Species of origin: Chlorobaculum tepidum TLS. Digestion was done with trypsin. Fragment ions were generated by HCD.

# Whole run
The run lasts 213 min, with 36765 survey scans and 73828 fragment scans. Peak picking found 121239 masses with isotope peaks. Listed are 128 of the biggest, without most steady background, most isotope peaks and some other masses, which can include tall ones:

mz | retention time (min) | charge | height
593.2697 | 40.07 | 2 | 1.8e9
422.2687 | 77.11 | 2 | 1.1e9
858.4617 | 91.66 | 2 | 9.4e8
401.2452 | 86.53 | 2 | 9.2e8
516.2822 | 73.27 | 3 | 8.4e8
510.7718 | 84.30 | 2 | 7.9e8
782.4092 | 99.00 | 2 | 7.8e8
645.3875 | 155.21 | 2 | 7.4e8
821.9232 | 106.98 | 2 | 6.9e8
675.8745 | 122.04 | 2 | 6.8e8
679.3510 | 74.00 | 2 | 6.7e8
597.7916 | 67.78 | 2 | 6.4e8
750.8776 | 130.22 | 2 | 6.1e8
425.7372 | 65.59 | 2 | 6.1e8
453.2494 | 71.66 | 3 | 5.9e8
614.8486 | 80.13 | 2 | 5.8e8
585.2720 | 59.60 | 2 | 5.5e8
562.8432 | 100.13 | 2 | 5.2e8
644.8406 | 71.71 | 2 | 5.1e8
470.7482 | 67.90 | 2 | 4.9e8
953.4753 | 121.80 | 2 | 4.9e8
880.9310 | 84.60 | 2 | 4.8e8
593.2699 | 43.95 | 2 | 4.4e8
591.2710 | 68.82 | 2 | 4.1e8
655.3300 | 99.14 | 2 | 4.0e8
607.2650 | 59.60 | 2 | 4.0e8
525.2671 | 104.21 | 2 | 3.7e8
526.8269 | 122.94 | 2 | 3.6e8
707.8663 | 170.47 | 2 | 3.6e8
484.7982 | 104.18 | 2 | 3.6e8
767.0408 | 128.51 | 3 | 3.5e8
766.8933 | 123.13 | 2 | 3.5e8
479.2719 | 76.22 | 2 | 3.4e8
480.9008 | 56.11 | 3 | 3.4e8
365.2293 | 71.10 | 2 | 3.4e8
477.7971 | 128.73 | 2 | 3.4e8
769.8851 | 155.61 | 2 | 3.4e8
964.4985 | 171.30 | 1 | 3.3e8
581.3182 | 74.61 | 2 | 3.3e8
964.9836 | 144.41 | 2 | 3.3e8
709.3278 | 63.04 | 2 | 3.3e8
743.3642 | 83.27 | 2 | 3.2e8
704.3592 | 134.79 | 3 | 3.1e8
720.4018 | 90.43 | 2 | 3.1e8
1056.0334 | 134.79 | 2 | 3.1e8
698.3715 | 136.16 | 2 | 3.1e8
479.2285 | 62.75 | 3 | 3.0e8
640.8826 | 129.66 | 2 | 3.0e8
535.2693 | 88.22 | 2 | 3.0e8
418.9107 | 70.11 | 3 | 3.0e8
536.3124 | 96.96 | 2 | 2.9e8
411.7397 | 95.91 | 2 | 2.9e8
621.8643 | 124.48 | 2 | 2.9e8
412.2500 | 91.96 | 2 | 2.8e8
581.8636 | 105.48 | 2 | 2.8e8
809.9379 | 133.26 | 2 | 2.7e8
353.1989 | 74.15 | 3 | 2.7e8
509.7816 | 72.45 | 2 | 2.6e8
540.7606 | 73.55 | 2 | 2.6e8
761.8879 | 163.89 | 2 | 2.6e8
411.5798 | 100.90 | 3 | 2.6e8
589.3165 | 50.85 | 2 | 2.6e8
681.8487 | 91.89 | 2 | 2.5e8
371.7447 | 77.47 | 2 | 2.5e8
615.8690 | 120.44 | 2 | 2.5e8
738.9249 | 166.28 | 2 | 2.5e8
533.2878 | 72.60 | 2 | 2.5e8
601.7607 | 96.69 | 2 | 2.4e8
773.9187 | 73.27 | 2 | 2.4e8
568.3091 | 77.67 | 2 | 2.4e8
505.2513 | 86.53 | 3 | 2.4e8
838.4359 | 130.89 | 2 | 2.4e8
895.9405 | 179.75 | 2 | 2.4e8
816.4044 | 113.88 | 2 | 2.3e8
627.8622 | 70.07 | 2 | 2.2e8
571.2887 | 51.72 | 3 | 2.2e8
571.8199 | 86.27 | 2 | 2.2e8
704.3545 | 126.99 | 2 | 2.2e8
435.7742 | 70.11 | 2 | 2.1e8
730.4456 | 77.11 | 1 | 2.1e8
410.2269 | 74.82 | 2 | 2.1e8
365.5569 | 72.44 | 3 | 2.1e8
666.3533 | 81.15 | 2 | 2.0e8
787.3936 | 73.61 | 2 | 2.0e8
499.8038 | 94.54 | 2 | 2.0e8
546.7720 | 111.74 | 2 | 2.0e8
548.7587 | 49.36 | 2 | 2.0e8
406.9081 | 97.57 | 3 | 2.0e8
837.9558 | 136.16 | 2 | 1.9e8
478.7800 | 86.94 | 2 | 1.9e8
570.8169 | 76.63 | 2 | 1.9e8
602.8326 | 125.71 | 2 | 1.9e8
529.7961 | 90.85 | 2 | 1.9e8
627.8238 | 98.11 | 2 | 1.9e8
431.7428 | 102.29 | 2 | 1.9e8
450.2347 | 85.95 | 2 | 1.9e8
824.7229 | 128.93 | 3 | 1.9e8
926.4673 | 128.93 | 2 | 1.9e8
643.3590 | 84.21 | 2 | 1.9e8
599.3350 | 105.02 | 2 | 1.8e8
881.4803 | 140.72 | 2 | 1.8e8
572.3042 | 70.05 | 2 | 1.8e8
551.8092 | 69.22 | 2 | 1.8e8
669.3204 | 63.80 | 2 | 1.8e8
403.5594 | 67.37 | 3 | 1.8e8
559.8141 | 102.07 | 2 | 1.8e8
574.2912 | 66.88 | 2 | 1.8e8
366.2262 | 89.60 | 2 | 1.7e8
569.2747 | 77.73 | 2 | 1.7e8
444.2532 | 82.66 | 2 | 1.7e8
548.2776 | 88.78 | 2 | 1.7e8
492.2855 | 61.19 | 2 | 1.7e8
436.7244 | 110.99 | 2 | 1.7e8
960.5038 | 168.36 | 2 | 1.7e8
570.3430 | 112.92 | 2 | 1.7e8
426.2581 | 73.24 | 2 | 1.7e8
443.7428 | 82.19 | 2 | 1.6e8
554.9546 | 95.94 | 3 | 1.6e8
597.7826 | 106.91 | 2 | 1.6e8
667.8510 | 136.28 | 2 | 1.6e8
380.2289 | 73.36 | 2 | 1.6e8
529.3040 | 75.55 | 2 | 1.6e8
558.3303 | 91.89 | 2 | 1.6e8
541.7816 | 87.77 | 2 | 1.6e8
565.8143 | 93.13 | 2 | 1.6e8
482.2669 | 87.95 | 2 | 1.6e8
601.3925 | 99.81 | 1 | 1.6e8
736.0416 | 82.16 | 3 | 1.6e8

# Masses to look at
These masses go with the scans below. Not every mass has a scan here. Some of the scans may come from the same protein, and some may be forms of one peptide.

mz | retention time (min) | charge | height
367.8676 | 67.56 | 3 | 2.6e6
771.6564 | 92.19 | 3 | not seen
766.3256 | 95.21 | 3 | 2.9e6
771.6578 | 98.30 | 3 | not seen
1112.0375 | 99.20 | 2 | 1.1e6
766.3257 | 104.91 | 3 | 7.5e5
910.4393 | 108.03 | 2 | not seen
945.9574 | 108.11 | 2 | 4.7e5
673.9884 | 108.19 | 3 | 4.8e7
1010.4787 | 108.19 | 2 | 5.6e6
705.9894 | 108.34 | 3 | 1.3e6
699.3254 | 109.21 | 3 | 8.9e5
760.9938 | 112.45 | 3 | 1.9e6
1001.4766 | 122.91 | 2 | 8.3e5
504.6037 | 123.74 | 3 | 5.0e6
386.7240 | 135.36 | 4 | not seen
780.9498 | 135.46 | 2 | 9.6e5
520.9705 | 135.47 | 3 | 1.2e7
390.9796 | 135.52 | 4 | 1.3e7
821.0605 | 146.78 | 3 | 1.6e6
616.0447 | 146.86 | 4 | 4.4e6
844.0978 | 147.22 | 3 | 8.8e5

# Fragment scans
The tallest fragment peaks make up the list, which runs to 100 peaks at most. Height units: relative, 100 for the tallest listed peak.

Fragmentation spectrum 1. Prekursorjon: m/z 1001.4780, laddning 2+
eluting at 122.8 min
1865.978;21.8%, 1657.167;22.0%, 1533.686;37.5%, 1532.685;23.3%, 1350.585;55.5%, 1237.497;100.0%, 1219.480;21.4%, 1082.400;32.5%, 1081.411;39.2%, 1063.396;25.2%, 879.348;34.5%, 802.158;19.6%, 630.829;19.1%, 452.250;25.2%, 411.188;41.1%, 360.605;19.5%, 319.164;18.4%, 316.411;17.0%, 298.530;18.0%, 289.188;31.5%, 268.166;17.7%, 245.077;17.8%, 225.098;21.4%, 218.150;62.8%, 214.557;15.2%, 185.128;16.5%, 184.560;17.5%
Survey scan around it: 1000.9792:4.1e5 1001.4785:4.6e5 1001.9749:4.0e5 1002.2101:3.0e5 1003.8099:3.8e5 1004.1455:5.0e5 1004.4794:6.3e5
Peak identities: 218.150 y2+ +AK, 289.188 y3+ +A, 452.250 y4+ +Y, 630.829 y12++, 411.188 b4+, 879.348 b8+, 1081.411 b10+ +SD, 1237.497 b12+ +VG, 1350.585 b13+ +I, 1063.396 b10-H2O+, 1219.480 b12-H2O+, 1532.685 b15-H2O+, 268.166 a3+, 185.128 int(AL), 225.098 int(HS), 245.077 int(DE), 1533.686 b15-H2O+ isotope
Candidates:
- [Glu->pyro-Glu]-EALDESDHSDVGILSYAAK - tentative
Source protein: Delta-aminolevulinic acid dehydratase (hemB, Q8KCJ0), if the peptide is right

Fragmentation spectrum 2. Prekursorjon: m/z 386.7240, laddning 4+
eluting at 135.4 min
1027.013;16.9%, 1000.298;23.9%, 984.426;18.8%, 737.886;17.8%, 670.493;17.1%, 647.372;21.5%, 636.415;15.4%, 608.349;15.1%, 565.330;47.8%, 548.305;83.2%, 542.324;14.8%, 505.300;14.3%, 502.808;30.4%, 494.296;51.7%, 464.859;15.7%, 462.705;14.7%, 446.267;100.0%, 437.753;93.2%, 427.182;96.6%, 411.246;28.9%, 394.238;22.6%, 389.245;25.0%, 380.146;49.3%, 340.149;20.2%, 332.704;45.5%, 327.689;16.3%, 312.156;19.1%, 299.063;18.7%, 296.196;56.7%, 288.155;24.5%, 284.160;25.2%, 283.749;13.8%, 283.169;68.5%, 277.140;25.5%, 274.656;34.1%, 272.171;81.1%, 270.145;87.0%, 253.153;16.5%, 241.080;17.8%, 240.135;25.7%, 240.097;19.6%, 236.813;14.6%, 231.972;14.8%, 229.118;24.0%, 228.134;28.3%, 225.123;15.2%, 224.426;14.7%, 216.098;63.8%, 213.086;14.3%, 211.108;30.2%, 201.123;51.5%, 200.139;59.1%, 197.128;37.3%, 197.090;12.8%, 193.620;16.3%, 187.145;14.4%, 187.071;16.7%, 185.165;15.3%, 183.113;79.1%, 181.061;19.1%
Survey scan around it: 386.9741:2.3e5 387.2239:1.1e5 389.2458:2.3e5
Peak identities: no ion series assigned
Candidates: unidentified

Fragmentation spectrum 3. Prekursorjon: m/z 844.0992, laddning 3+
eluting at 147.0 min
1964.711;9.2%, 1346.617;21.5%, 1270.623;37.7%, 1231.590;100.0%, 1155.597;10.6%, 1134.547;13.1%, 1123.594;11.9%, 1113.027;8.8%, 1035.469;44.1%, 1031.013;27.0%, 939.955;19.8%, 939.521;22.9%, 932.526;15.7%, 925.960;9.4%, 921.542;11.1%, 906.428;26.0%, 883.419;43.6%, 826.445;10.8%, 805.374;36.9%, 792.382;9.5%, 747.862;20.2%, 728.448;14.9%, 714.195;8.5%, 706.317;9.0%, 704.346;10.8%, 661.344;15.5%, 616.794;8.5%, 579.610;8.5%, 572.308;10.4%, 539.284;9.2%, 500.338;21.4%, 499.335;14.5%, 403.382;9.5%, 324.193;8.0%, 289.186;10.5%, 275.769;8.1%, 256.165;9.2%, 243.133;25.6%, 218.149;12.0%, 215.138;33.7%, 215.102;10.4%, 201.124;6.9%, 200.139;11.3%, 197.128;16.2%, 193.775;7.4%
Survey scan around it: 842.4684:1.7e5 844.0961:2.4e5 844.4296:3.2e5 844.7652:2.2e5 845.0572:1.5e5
Peak identities: 218.149 y2+ +AK, 289.186 y3+ +A, 539.284 y5+ +SY, 921.542 y9+, 1123.594 y11+ +SD, 939.521 b9+, 1155.597 b11+ +ES, 1270.623 b12+ +D, 704.346 b13++ +H, 747.862 b14++ +S, 805.374 b15++ +D, 883.419 b17++ +VG, 939.955 b18++ +I, 200.139 y2-H2O+, 201.124 y2-NH3+, 1031.013 b20-H2O++, 1113.027 b21-NH3++
Candidates:
- IGAIREALDESDHSDVGILSYAAK - fairly confident
Source protein: Delta-aminolevulinic acid dehydratase (hemB, Q8KCJ0)

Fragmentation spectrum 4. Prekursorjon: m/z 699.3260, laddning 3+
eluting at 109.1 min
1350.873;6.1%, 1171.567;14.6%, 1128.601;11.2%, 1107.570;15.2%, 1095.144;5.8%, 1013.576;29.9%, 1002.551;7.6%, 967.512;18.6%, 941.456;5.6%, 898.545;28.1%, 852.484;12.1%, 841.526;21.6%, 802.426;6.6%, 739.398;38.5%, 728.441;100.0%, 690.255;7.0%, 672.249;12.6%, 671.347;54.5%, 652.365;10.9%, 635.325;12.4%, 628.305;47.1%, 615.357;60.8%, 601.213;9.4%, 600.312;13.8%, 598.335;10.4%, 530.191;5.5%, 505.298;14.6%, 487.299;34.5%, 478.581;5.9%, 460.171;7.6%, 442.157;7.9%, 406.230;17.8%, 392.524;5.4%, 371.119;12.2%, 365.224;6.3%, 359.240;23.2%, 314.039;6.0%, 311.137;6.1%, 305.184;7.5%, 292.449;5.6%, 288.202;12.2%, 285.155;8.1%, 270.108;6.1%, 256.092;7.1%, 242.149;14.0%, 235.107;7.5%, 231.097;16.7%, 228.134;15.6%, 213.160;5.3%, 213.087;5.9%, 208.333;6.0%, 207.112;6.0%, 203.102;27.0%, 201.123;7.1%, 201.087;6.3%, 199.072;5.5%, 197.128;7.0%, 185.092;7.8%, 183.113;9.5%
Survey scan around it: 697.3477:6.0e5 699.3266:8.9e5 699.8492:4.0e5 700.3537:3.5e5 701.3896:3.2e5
Peak identities: 288.202 y2+ +IR, 359.240 y3+ +A, 487.299 y4+ +Q, 615.357 y5+ +Q, 728.441 y6+ +L, 841.526 y7+ +I, 898.545 y8+ +G, 1013.576 y9+ +N[Deamidated], 1128.601 y10+ +D, 231.097 b2+ +TE, 690.255 b7+, 598.335 y5-NH3+, 213.087 b2-H2O+, 601.213 b6-H2O+, 672.249 b7-H2O+, 203.102 a2+, 201.087 int(EA), 207.112 int(AY-CO), 235.107 int(AY), 242.149 int(LQ)
Candidates:
- TEDGSEAYNDN[Deamidated]GILQQAIR selected as M+1 - fairly confident
Source protein: Delta-aminolevulinic acid dehydratase (hemB, Q8KCJ0)

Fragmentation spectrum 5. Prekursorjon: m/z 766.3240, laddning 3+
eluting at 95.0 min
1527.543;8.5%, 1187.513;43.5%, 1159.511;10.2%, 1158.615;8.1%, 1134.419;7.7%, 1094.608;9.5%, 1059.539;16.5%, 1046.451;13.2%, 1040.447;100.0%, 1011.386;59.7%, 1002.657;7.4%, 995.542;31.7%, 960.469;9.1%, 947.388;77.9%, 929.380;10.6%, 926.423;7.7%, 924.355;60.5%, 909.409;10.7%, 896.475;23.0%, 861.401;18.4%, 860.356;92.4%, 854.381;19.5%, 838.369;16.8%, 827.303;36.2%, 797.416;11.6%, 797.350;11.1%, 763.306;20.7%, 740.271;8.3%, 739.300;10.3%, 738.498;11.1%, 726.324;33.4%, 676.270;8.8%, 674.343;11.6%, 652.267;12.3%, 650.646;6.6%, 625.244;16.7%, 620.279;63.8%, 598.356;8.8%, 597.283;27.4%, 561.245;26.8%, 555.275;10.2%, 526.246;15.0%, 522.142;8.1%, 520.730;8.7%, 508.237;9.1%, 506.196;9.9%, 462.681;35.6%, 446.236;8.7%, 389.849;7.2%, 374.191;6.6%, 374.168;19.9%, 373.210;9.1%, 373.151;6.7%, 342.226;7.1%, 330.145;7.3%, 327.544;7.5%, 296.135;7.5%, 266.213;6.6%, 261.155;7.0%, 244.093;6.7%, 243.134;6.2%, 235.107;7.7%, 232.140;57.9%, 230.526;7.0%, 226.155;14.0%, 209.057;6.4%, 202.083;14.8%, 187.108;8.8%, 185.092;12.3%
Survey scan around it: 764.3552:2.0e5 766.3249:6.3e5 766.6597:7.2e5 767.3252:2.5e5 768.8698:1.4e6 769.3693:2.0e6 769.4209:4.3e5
Peak identities: 232.140 y2+ +GR, 625.244 y5+ +MM[Oxidation]D, 740.271 y6+ +D, 827.303 y7+ +S, 924.355 y8+ +P, 462.681 y8++, 1011.386 y9+ +S, 506.196 y9++, 526.246 b5+, 597.283 b6+ +A, 726.324 b7+ +E, 854.381 b9+ +AG, 1040.447 b11+ +AD, 520.730 b11++, 1187.513 b12+ +F, 330.145 y3-NH3+, 561.245 y5-CH4SO+, 676.270 y6-CH4SO+, 763.306 y7-CH4SO+, 860.356 y8-CH4SO+, 947.388 y9-CH4SO+, 1046.451 y10-CH4SO+, 508.237 b5-H2O+, 185.092 int(SP), 187.108 int(VS), 244.093 int(GAD), 296.135 int(SHA)
Candidates:
- MAVSHAEAGADFVSPSDMM[Oxidation]DGR - tentative
- MAVSHAEAGADFVSPSDM[Oxidation]MDGR - tentative
Source protein: Delta-aminolevulinic acid dehydratase (hemB, Q8KCJ0)
Another precursor seems to contribute: TSNAVVVPM[Oxidation]QAGWR/2 at m/z 766.39, with 374.168 b4+, 861.401 y7+, 960.469 y8+, 1059.539 y9+, 1158.615 y10+

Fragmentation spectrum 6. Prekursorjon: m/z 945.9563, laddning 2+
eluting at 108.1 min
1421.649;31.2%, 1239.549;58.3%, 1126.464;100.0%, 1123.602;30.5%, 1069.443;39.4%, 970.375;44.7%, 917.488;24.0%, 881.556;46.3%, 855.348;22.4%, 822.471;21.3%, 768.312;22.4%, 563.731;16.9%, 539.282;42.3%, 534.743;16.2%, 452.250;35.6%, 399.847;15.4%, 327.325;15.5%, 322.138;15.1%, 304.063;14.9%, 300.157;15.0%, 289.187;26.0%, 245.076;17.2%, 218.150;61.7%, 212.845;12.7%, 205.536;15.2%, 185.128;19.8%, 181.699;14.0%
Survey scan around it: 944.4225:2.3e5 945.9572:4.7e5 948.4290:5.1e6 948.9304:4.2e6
Against scan 3, the neutral mass is about 639.38 Da lighter. Recurring here: that scan's y2+, y3+, y5+ and y11+. Moved by the same mass, divided by the ion's charge: that scan's b17++ to 563.731 (b11++ here).
Peak identities: 218.150 y2+ +AK, 289.187 y3+ +A, 452.250 y4+ +Y, 539.282 y5+ +S, 822.471 y8+ +GIL, 1123.602 y11+ +SDV, 185.128 b2+ +AL, 300.157 b3+ +D, 768.312 b7+, 855.348 b8+ +S, 970.375 b9+ +D, 1069.443 b10+ +V, 1126.464 b11+ +G, 563.731 b11++, 1239.549 b12+ +I, 1421.649 b14-H2O+, 245.076 int(DE), 322.138 int(SYA)
Candidates:
- ALDESDHSDVGILSYAAK - confident
Source protein: Delta-aminolevulinic acid dehydratase (hemB, Q8KCJ0)

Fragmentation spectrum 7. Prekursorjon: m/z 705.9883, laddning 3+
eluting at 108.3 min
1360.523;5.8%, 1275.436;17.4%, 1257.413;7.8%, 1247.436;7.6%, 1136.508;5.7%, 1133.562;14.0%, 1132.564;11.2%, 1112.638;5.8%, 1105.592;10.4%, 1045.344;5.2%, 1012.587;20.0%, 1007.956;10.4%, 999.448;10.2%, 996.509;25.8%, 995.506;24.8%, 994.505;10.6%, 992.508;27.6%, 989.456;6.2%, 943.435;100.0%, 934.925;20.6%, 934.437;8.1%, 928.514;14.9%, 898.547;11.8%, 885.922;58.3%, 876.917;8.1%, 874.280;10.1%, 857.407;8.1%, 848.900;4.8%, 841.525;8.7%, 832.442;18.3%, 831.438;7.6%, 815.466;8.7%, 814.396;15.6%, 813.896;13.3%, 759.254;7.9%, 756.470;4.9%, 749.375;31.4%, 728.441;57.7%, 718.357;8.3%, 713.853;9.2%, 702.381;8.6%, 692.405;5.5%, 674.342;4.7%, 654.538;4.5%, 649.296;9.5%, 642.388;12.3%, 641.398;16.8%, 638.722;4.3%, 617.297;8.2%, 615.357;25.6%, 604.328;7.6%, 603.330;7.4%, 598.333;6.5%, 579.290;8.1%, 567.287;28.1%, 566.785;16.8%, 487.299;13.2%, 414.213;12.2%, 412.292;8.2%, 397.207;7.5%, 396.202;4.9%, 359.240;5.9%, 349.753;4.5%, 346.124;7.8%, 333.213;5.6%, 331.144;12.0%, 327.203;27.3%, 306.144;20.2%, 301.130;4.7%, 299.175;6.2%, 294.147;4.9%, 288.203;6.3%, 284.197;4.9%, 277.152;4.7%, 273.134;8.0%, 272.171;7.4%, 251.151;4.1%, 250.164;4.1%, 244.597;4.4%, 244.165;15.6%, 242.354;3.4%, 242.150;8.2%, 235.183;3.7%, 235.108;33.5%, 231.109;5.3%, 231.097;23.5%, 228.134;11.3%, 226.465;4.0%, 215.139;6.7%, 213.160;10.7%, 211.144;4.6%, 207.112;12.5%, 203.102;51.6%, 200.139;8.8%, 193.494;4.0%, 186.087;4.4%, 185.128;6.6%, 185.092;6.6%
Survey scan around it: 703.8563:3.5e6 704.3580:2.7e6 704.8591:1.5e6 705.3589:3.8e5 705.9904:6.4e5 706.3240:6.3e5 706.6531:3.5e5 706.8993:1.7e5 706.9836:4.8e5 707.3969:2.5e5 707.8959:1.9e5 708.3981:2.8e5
Peak identities: 288.203 y2+ +IR, 359.240 y3+ +A, 487.299 y4+ +Q, 615.357 y5+ +Q, 728.441 y6+ +L, 841.525 y7+ +I, 898.547 y8+ +G, 1012.587 y9+ +N, 713.853 y12++ +YND[Cation:Na], 749.375 y13++ +A, 813.896 y14++ +E, 857.407 y15++ +S, 885.922 y16++ +G, 943.435 y17++ +D, 1007.956 y18++ +E, 231.097 b2+ +TE, 346.124 b3+ +D, 1275.436 b12+, 598.333 y5-NH3+, 1132.564 y10-NH3+, 566.785 y10-NH3++, 848.900 y15-NH3++, 876.917 y16-H2O++, 934.437 y17-H2O++, 934.925 y17-NH3++, 999.448 y18-NH3++, 203.102 a2+, 1247.436 a12+, 185.128 int(AI), 207.112 int(AY-CO), 235.108 int(AY), 242.150 int(LQ), 284.197 int(GIL), 814.396 y14++ isotope, 1133.562 y10-NH3+ isotope
Candidates:
- TEDGSEAYNDNGILQQAIR with a sodium ion in place of a proton (+21.982 Da) (unlocalised) - fairly confident
Source protein: Delta-aminolevulinic acid dehydratase (hemB, Q8KCJ0)

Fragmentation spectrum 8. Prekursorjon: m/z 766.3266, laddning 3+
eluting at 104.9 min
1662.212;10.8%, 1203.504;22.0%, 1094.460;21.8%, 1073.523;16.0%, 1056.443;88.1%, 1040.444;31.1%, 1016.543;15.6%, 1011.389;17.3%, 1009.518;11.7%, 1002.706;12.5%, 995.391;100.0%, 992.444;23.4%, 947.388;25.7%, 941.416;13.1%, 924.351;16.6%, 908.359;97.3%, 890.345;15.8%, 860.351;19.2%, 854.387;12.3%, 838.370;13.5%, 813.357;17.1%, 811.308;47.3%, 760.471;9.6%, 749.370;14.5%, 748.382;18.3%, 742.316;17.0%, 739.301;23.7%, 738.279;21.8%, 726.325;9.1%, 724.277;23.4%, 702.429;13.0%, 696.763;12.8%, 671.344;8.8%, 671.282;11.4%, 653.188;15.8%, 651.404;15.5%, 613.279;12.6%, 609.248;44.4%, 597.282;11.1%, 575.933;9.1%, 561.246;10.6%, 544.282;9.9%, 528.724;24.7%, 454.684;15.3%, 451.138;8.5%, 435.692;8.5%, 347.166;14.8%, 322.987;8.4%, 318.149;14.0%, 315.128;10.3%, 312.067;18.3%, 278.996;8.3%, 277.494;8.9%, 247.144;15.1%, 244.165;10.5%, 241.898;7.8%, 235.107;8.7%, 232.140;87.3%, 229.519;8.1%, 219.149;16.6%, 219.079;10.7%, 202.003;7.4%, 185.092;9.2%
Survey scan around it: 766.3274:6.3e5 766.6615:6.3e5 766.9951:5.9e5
Peak identities: 232.140 y2+ +GR, 347.166 y3+ +D, 609.248 y5+ +MM, 724.277 y6+ +D, 811.308 y7+ +S, 908.359 y8+ +P, 454.684 y8++, 995.391 y9+ +S, 1094.460 y10+ +V, 219.079 b2+ +M[Oxidation]A, 318.149 b3+ +V, 613.279 b6+ +SHA, 742.316 b7+ +E, 813.357 b8+ +A, 435.692 b9++ +G, 941.416 b10+ +A, 1056.443 b11+ +D, 528.724 b11++, 1203.504 b12+ +F, 890.345 y8-H2O+, 992.444 b11-CH4SO+, 185.092 int(SP), 219.149 int(FV-CO), 247.144 int(FV), 315.128 int(AGAD)
Candidates:
- M[Oxidation]AVSHAEAGADFVSPSDMMDGR - confident
Source protein: Delta-aminolevulinic acid dehydratase (hemB, Q8KCJ0)

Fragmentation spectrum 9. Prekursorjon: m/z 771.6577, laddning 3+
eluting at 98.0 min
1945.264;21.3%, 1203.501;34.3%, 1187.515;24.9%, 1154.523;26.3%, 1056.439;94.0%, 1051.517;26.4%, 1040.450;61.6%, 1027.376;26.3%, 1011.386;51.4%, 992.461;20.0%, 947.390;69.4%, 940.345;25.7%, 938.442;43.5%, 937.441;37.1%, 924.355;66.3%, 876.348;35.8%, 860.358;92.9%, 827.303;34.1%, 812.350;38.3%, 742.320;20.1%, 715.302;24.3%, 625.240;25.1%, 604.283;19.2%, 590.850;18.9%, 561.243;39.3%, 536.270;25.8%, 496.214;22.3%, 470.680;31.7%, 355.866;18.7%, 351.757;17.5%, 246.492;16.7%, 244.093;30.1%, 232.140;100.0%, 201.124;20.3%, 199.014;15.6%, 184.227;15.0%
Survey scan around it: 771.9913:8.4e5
Peak identities: 232.140 y2+ +GR, 625.240 y5+ +M[Oxidation]MD, 827.303 y7+ +SD, 924.355 y8+ +P, 1011.386 y9+ +S, 742.320 b7+, 1056.439 b11+, 1203.501 b12+ +F, 561.243 y5-CH4SO+, 860.358 y8-CH4SO+, 947.390 y9-CH4SO+, 244.093 int(GAD)
Candidates:
- M[Oxidation]AVSHAEAGADFVSPSDM[Oxidation]MDGR - tentative
- M[Oxidation]AVSHAEAGADFVSPSDMM[Oxidation]DGR - tentative
Source protein: Delta-aminolevulinic acid dehydratase (hemB, Q8KCJ0)

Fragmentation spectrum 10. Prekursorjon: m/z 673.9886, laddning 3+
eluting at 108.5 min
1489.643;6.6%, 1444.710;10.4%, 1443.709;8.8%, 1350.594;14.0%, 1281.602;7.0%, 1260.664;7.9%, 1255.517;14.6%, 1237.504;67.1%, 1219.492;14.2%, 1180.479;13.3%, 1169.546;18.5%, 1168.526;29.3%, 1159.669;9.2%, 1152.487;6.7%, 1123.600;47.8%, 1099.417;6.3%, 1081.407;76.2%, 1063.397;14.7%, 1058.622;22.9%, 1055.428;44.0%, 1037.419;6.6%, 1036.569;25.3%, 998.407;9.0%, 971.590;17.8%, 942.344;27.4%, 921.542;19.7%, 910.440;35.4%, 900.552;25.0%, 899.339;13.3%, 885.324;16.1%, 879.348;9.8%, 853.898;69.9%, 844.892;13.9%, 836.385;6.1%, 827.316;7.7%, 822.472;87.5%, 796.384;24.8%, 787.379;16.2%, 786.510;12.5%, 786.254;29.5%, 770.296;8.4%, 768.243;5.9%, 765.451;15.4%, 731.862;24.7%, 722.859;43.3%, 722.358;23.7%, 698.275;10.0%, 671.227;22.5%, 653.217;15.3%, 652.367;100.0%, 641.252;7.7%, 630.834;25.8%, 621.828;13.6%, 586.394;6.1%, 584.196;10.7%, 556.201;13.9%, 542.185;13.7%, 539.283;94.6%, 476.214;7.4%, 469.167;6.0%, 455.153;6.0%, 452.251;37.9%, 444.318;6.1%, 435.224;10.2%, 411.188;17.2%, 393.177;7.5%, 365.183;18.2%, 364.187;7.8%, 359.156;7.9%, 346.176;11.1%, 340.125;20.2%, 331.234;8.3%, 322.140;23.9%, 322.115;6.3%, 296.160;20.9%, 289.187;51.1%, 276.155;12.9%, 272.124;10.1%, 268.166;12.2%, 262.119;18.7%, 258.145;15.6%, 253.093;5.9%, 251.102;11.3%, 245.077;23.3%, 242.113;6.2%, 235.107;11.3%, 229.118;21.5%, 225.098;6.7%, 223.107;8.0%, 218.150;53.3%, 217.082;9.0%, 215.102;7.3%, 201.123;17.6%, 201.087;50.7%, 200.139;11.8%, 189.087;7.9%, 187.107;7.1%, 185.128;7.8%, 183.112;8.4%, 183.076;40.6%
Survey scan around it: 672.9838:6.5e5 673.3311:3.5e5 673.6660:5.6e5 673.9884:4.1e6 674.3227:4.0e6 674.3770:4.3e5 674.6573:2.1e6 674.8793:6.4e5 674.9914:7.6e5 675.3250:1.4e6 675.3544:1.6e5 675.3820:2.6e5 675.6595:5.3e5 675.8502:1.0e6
Compared with scan 6, the neutral mass is about 129.05 Da heavier. The peaks in common include that scan's y2+, y3+, y4+, y5+, y8+ and y11+. Moved by the same mass: scan 6's b9+ to 1099.417 (b10+ here), b11+ to 1255.517 (b12+ here).
Peak identities: 218.150 y2+ +AK, 289.187 y3+ +A, 452.251 y4+ +Y, 539.283 y5+ +S, 652.367 y6+ +L, 765.451 y7+ +I, 822.472 y8+ +G, 921.542 y9+ +V, 1036.569 y10+ +D, 1123.600 y11+ +S, 1260.664 y12+ +H, 630.834 y12++, 731.862 y14++ +SD, 796.384 y15++ +E, 853.898 y16++ +D, 910.440 y17++ +L, 201.087 b2+ +EA, 1099.417 b10+, 1255.517 b12+ +VG, 200.139 y2-H2O+, 201.123 y2-NH3+, 435.224 y4-NH3+, 621.828 y12-H2O++, 1444.710 y14-H2O+, 722.859 y14-H2O++, 787.379 y15-H2O++, 844.892 y16-H2O++, 183.076 b2-H2O+, 296.160 b3-H2O+, 411.188 b4-H2O+, 879.348 b8-H2O+, 1081.407 b10-H2O+, 1180.479 b11-H2O+, 1237.504 b12-H2O+, 1350.594 b13-H2O+, 185.128 int(AL), 187.107 int(DV-CO), 189.087 int(ES-CO), 215.102 int(DV), 217.082 int(ES), 223.107 int(SY-CO), 225.098 int(HS), 229.118 int(LD), 235.107 int(YA), 245.077 int(DE), 251.102 int(SY), 253.093 int(DH), 272.124 int(DVG), 322.115 int(SDH-H2O), 322.140 int(SYA), 340.125 int(SDH), 346.176 int(LSY-H2O), 359.156 int(SDVG), 364.187 int(LSY), 393.177 int(SYAA), 455.153 int(DHSD), 469.167 int(ESDH)
Candidates:
- EALDESDHSDVGILSYAAK - confident
Source protein: Delta-aminolevulinic acid dehydratase (hemB, Q8KCJ0)

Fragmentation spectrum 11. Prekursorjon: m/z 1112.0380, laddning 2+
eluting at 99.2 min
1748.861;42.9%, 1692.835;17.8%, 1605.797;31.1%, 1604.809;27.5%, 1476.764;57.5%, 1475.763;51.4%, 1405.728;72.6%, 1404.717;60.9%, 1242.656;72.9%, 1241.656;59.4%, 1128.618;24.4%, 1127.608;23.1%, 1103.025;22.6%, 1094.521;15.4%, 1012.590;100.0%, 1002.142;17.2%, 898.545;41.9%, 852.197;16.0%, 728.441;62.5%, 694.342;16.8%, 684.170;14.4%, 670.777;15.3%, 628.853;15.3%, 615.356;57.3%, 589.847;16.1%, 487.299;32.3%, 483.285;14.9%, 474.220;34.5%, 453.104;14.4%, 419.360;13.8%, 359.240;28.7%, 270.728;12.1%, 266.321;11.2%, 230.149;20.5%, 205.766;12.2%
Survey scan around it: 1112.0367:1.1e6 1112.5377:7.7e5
Peak identities: 359.240 y3+ +AIR, 487.299 y4+ +Q, 615.356 y5+ +Q, 728.441 y6+ +L, 898.545 y8+ +GI, 1012.590 y9+ +N, 1127.608 y10+ +D, 1241.656 y11+ +N, 1404.717 y12+ +Y, 1475.763 y13+ +A, 1604.809 y14+ +E, 1748.861 y16+ +GS, 230.149 b2+ +KT, 474.220 b4+ +ED, 1103.025 precursor-NH3++, 1128.618 y10+ isotope, 1242.656 y11+ isotope, 1405.728 y12+ isotope, 1476.764 y13+ isotope
Candidates:
- KTEDGSEAYNDNGILQQAIR selected as M+1 - confident
Source protein: Delta-aminolevulinic acid dehydratase (hemB, Q8KCJ0)

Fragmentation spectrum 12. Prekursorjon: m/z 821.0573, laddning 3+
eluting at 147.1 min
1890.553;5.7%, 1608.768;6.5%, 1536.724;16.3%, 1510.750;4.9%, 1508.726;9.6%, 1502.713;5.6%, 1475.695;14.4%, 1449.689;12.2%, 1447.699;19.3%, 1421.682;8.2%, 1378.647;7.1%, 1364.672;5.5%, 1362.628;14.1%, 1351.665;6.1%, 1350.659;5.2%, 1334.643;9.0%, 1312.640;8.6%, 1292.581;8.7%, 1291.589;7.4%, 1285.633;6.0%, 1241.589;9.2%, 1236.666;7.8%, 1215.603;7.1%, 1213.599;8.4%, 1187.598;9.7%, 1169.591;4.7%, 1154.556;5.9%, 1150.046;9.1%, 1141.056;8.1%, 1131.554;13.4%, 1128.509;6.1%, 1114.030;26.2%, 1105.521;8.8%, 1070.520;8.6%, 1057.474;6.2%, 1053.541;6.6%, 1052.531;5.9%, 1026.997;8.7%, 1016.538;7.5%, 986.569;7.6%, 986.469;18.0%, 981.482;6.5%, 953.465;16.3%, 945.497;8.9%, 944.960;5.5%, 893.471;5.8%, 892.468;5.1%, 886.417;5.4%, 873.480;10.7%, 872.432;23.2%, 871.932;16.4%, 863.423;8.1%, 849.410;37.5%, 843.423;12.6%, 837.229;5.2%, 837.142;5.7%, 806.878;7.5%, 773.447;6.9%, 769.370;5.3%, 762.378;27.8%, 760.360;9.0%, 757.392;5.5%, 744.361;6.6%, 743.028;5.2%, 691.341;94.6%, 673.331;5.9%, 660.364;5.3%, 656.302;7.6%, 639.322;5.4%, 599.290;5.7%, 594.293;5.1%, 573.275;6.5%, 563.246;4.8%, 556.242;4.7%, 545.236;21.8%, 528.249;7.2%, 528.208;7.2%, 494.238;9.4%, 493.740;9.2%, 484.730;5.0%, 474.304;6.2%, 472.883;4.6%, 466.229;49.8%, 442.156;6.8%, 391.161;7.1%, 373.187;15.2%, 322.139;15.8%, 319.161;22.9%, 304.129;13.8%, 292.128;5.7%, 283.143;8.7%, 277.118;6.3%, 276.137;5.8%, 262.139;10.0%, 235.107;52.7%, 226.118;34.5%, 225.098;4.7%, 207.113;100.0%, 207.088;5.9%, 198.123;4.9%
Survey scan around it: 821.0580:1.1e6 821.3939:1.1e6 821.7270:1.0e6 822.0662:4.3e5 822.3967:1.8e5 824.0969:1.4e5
Peak identities: 262.139 y2+ +DK, 319.161 y3+ +G, 466.229 y4+ +F, 594.293 y5+ +Q, 691.341 y6+ +P, 762.378 y7+ +A, 849.410 y8+ +S, 986.469 y9+ +H, 493.740 y9++, 843.423 y15++, 871.932 y16++ +G, 953.465 y17++ +Y, 1026.997 y18++ +F, 1070.520 y19++ +S, 1114.030 y20++ +S, 743.028 y20+++, 235.107 b2+ +YA, 322.139 b3+ +S, 556.242 b5+ +SF, 1475.695 b13+, 806.878 b14++ +H, 673.331 y6-H2O+, 744.361 y7-H2O+, 484.730 y9-H2O++, 863.423 y16-NH3++, 944.960 y17-NH3++, 1105.521 y20-NH3++, 304.129 b3-H2O+, 391.161 b4-H2O+, 207.113 a2+, 528.249 a5+, 1447.699 a13+, 198.123 int(PQ-CO), 207.088 int(HS-H2O), 225.098 int(HS), 226.118 int(PQ), 276.137 int(QF), 373.187 int(PQF), 545.236 int(PQFGD), 494.238 y9++ isotope, 872.432 y16++ isotope
Candidates:
- YASSFYGPFRDALHSAPQFGDK - confident
Source protein: Delta-aminolevulinic acid dehydratase (hemB, Q8KCJ0)

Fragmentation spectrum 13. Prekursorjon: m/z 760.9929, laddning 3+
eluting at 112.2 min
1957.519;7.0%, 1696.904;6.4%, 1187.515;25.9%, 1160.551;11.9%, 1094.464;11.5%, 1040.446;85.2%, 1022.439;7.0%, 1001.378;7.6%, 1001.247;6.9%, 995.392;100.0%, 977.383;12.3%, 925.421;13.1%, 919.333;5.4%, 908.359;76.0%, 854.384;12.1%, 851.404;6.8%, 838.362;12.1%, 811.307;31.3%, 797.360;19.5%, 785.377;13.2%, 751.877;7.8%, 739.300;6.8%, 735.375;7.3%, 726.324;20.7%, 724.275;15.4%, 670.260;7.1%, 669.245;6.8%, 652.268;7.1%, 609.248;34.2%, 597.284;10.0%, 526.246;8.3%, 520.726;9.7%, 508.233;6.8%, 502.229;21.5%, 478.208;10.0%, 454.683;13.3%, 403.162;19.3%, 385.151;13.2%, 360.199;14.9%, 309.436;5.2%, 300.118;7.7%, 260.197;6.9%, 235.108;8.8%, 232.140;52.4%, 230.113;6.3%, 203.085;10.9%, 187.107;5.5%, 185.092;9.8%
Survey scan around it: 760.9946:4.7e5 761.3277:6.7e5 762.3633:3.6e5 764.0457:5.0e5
Compared with scan 8, the neutral mass is about 16.00 Da lighter. Shared peaks include that scan's y2+, y5+, y6+, y7+, y8+, y8++, y9+ and y10+. Moved by the same mass: that scan's b2+ to 203.085, b6+ to 597.284, b7+ to 726.324, b8+ to 797.360, b10+ to 925.421.
Peak identities: 232.140 y2+ +GR, 478.208 y4+ +MD, 609.248 y5+ +M, 724.275 y6+ +D, 811.307 y7+ +S, 908.359 y8+ +P, 454.683 y8++, 995.392 y9+ +S, 1094.464 y10+ +V, 203.085 b2+ +MA, 526.246 b5+ +VSH, 597.284 b6+ +A, 726.324 b7+ +E, 797.360 b8+ +A, 854.384 b9+ +G, 925.421 b10+ +A, 1040.446 b11+ +D, 520.726 b11++, 1187.515 b12+ +F, 977.383 y9-H2O+, 508.233 b5-H2O+, 1022.439 b11-H2O+, 185.092 int(SP), 187.107 int(VS), 300.118 int(PSD)
Candidates:
- MAVSHAEAGADFVSPSDMMDGR - confident
Source protein: Delta-aminolevulinic acid dehydratase (hemB, Q8KCJ0)

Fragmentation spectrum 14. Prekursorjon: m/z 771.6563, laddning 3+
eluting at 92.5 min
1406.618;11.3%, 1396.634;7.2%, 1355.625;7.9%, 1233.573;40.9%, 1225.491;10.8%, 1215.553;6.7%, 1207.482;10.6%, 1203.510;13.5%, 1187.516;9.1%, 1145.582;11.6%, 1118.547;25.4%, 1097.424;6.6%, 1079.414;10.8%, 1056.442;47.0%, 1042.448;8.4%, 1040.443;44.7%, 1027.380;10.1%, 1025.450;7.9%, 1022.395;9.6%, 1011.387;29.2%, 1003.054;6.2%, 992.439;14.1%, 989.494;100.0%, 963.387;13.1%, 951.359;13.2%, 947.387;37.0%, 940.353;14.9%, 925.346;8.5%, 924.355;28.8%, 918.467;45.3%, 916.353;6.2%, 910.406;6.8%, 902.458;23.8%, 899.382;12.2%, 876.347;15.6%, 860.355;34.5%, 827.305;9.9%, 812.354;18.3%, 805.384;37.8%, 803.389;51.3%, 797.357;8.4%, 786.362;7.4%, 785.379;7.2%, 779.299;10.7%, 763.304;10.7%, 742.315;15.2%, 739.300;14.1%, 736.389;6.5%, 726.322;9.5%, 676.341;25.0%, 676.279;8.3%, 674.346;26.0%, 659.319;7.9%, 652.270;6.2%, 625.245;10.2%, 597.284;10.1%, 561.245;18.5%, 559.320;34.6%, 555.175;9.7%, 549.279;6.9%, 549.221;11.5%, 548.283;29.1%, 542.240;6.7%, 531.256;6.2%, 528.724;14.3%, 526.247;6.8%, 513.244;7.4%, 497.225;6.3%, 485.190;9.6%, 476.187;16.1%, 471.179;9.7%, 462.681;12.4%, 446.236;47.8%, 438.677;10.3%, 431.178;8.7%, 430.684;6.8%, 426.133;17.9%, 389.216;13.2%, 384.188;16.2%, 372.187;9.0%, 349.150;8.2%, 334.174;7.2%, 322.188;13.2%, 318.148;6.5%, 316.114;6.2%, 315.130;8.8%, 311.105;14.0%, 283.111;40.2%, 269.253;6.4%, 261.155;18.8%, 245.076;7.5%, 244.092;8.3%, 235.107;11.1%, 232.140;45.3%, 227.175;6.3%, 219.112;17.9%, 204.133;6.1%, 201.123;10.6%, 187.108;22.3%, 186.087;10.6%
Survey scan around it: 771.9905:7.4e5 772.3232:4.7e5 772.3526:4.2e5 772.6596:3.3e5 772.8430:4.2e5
Peak identities: 232.140 y2+ +GR, 625.245 y5+ +M[Oxidation]MD, 827.305 y7+ +SD, 924.355 y8+ +P, 462.681 y8++, 1011.387 y9+ +S, 318.148 b3+ +M[Oxidation]AV, 542.240 b5+ +SH, 742.315 b7+ +AE, 1056.442 b11+, 528.724 b11++, 1203.510 b12+ +F, 561.245 y5-CH4SO+, 763.304 y7-CH4SO+, 860.355 y8-CH4SO+, 430.684 y8-CH4SO++, 947.387 y9-CH4SO+, 549.279 b6-CH4SO+, 992.439 b11-CH4SO+
Candidates:
- M[Oxidation]AVSHAEAGADFVSPSDM[Oxidation]MDGR - tentative
- M[Oxidation]AVSHAEAGADFVSPSDMM[Oxidation]DGR - tentative
Source protein: Delta-aminolevulinic acid dehydratase (hemB, Q8KCJ0)
Another precursor seems to contribute: AGYGSGM[Oxidation]GGGTGAGAGVSVEDIGQGGK/3 at m/z 771.69, with 204.133 y2+, 261.155 y3+, 349.150 b4+, 389.216 y4+, 446.236 y5+, 559.320 y6+, 674.346 y7+, 803.389 y8+, 902.458 y9+, 989.494 y10+, 1097.424 b14+, 1145.582 y12+, 1225.491 b16+

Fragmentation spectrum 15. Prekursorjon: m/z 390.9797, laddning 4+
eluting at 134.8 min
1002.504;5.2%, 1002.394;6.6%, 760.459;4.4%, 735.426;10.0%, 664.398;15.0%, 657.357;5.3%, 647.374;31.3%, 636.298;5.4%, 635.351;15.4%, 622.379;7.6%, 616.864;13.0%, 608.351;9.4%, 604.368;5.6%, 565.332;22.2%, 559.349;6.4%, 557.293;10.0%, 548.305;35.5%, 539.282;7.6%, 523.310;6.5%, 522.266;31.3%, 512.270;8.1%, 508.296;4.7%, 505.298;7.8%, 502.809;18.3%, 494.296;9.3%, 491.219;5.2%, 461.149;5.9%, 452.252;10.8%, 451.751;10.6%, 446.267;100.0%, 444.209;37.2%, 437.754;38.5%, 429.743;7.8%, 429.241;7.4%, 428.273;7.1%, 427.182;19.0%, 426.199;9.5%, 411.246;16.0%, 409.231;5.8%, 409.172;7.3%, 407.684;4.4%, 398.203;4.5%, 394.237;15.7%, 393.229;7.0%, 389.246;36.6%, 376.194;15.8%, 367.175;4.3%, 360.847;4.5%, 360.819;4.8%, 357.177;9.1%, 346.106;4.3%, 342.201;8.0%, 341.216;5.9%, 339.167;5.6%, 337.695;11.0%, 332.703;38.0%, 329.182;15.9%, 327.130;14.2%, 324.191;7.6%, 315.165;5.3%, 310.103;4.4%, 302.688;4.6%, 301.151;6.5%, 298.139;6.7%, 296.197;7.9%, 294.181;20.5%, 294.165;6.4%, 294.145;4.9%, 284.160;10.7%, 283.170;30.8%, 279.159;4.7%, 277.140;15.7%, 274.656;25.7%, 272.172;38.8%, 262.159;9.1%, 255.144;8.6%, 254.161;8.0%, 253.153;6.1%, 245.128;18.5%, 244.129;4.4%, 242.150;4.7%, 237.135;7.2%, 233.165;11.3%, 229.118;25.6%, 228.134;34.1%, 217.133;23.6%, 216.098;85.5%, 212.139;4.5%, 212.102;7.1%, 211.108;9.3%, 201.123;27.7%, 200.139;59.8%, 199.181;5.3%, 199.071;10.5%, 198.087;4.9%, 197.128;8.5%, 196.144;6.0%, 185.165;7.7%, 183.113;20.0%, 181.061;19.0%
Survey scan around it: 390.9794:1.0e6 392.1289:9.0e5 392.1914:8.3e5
Peak identities: 272.172 y2+ +PR, 428.273 y3+ +R, 565.332 y4+ +H, 283.170 y4++, 664.398 y5+ +V, 332.703 y5++, 389.246 y6++ +I, 446.267 y7++ +N, 502.809 y8++ +L, 559.349 y9++ +L, 616.864 y10++ +D, 216.098 b2+ +SQ, 329.182 b3+ +L, 444.209 b4+ +D, 557.293 b5+ +L, 254.161 y2-H2O+, 255.144 y2-NH3+, 411.246 y3-NH3+, 548.305 y4-NH3+, 274.656 y4-NH3++, 647.374 y5-NH3+, 324.191 y5-NH3++, 760.459 y6-NH3+, 437.754 y7-NH3++, 494.296 y8-NH3++, 608.351 y10-NH3++, 198.087 b2-H2O+, 199.071 b2-NH3+, 426.199 b4-H2O+, 427.182 b4-NH3+, 539.282 b5-H2O+, 200.139 int(LN-CO), 201.123 int(LD-CO), 228.134 int(LN), 229.118 int(LD), 237.135 int(VH), 242.150 int(QL), 294.165 int(HR), 341.216 int(LLN), 342.201 int(LDL), 357.177 int(QLD)
Candidates:
- SQLDLLNIVHRPR - confident
Source protein: Delta-aminolevulinic acid dehydratase (hemB, Q8KCJ0)

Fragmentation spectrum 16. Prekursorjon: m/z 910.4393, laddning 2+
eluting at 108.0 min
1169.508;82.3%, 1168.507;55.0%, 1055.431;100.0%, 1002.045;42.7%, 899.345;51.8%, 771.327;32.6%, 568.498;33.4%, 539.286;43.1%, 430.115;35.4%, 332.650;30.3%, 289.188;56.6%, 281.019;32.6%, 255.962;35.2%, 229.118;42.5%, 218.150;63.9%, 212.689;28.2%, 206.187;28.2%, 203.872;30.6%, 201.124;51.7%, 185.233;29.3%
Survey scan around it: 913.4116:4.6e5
Relative to scan 6, the neutral mass is about 71.03 Da lighter. Shared peaks include scan 6's y2+, y3+ and y5+. Moved by the same mass: scan 6's b3+ to 229.118 (b2+ here), b9+ to 899.345 (b8+ here), b11+ to 1055.431 (b10+ here), b12+ to 1168.507 (b11+ here).
Peak identities: 218.150 y2+ +AK, 289.188 y3+ +A, 539.286 y5+ +SY, 229.118 b2+ +LD, 899.345 b8+, 1055.431 b10+ +VG, 1168.507 b11+ +I, 201.124 a2+
Candidates:
- LDESDHSDVGILSYAAK - fairly confident
Source protein: Delta-aminolevulinic acid dehydratase (hemB, Q8KCJ0)

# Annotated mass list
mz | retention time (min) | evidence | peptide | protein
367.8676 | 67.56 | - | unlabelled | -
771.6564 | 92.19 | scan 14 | M[Oxidation]AVSHAEAGADFVSPSDM[Oxidation]MDGR (site uncertain) | hemB
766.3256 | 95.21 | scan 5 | MAVSHAEAGADFVSPSDMM[Oxidation]DGR (site uncertain) | hemB
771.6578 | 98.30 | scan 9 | M[Oxidation]AVSHAEAGADFVSPSDM[Oxidation]MDGR (site uncertain) | hemB
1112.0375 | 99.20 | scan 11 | KTEDGSEAYNDNGILQQAIR selected as M+1 | hemB
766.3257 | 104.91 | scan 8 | M[Oxidation]AVSHAEAGADFVSPSDMMDGR | hemB
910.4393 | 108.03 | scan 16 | LDESDHSDVGILSYAAK | hemB
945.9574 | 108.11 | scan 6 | ALDESDHSDVGILSYAAK | hemB
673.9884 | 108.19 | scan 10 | EALDESDHSDVGILSYAAK | hemB
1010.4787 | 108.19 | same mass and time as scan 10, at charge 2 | EALDESDHSDVGILSYAAK | hemB
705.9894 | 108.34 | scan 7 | TEDGSEAYNDNGILQQAIR and a sodium ion in place of a proton (+21.982 Da), position not fixed by the fragments | hemB
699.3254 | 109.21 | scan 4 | TEDGSEAYNDN[Deamidated]GILQQAIR selected as M+1 | hemB
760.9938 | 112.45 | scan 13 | MAVSHAEAGADFVSPSDMMDGR | hemB
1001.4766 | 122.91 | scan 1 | [Glu->pyro-Glu]-EALDESDHSDVGILSYAAK (uncertain) | hemB, if the peptide is right
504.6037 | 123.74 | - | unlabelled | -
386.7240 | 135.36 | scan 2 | unlabelled | -
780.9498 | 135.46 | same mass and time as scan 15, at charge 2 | SQLDLLNIVHRPR | hemB
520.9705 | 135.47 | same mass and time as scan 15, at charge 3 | SQLDLLNIVHRPR | hemB
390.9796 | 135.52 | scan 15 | SQLDLLNIVHRPR | hemB
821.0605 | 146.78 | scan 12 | YASSFYGPFRDALHSAPQFGDK | hemB
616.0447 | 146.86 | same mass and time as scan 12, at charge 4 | YASSFYGPFRDALHSAPQFGDK | hemB
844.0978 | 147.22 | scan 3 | IGAIREALDESDHSDVGILSYAAK | hemB

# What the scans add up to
- Scans 3, 4, 5, 6, 7, 8, 9, 10, 11, 12, 13, 14, 15 and 16: 9 peptides of Delta-aminolevulinic acid dehydratase (hemB, Q8KCJ0). These scans cover residues 2-14, 90-109 and 155-222 of its 328 residues. Scan 1 may belong here too.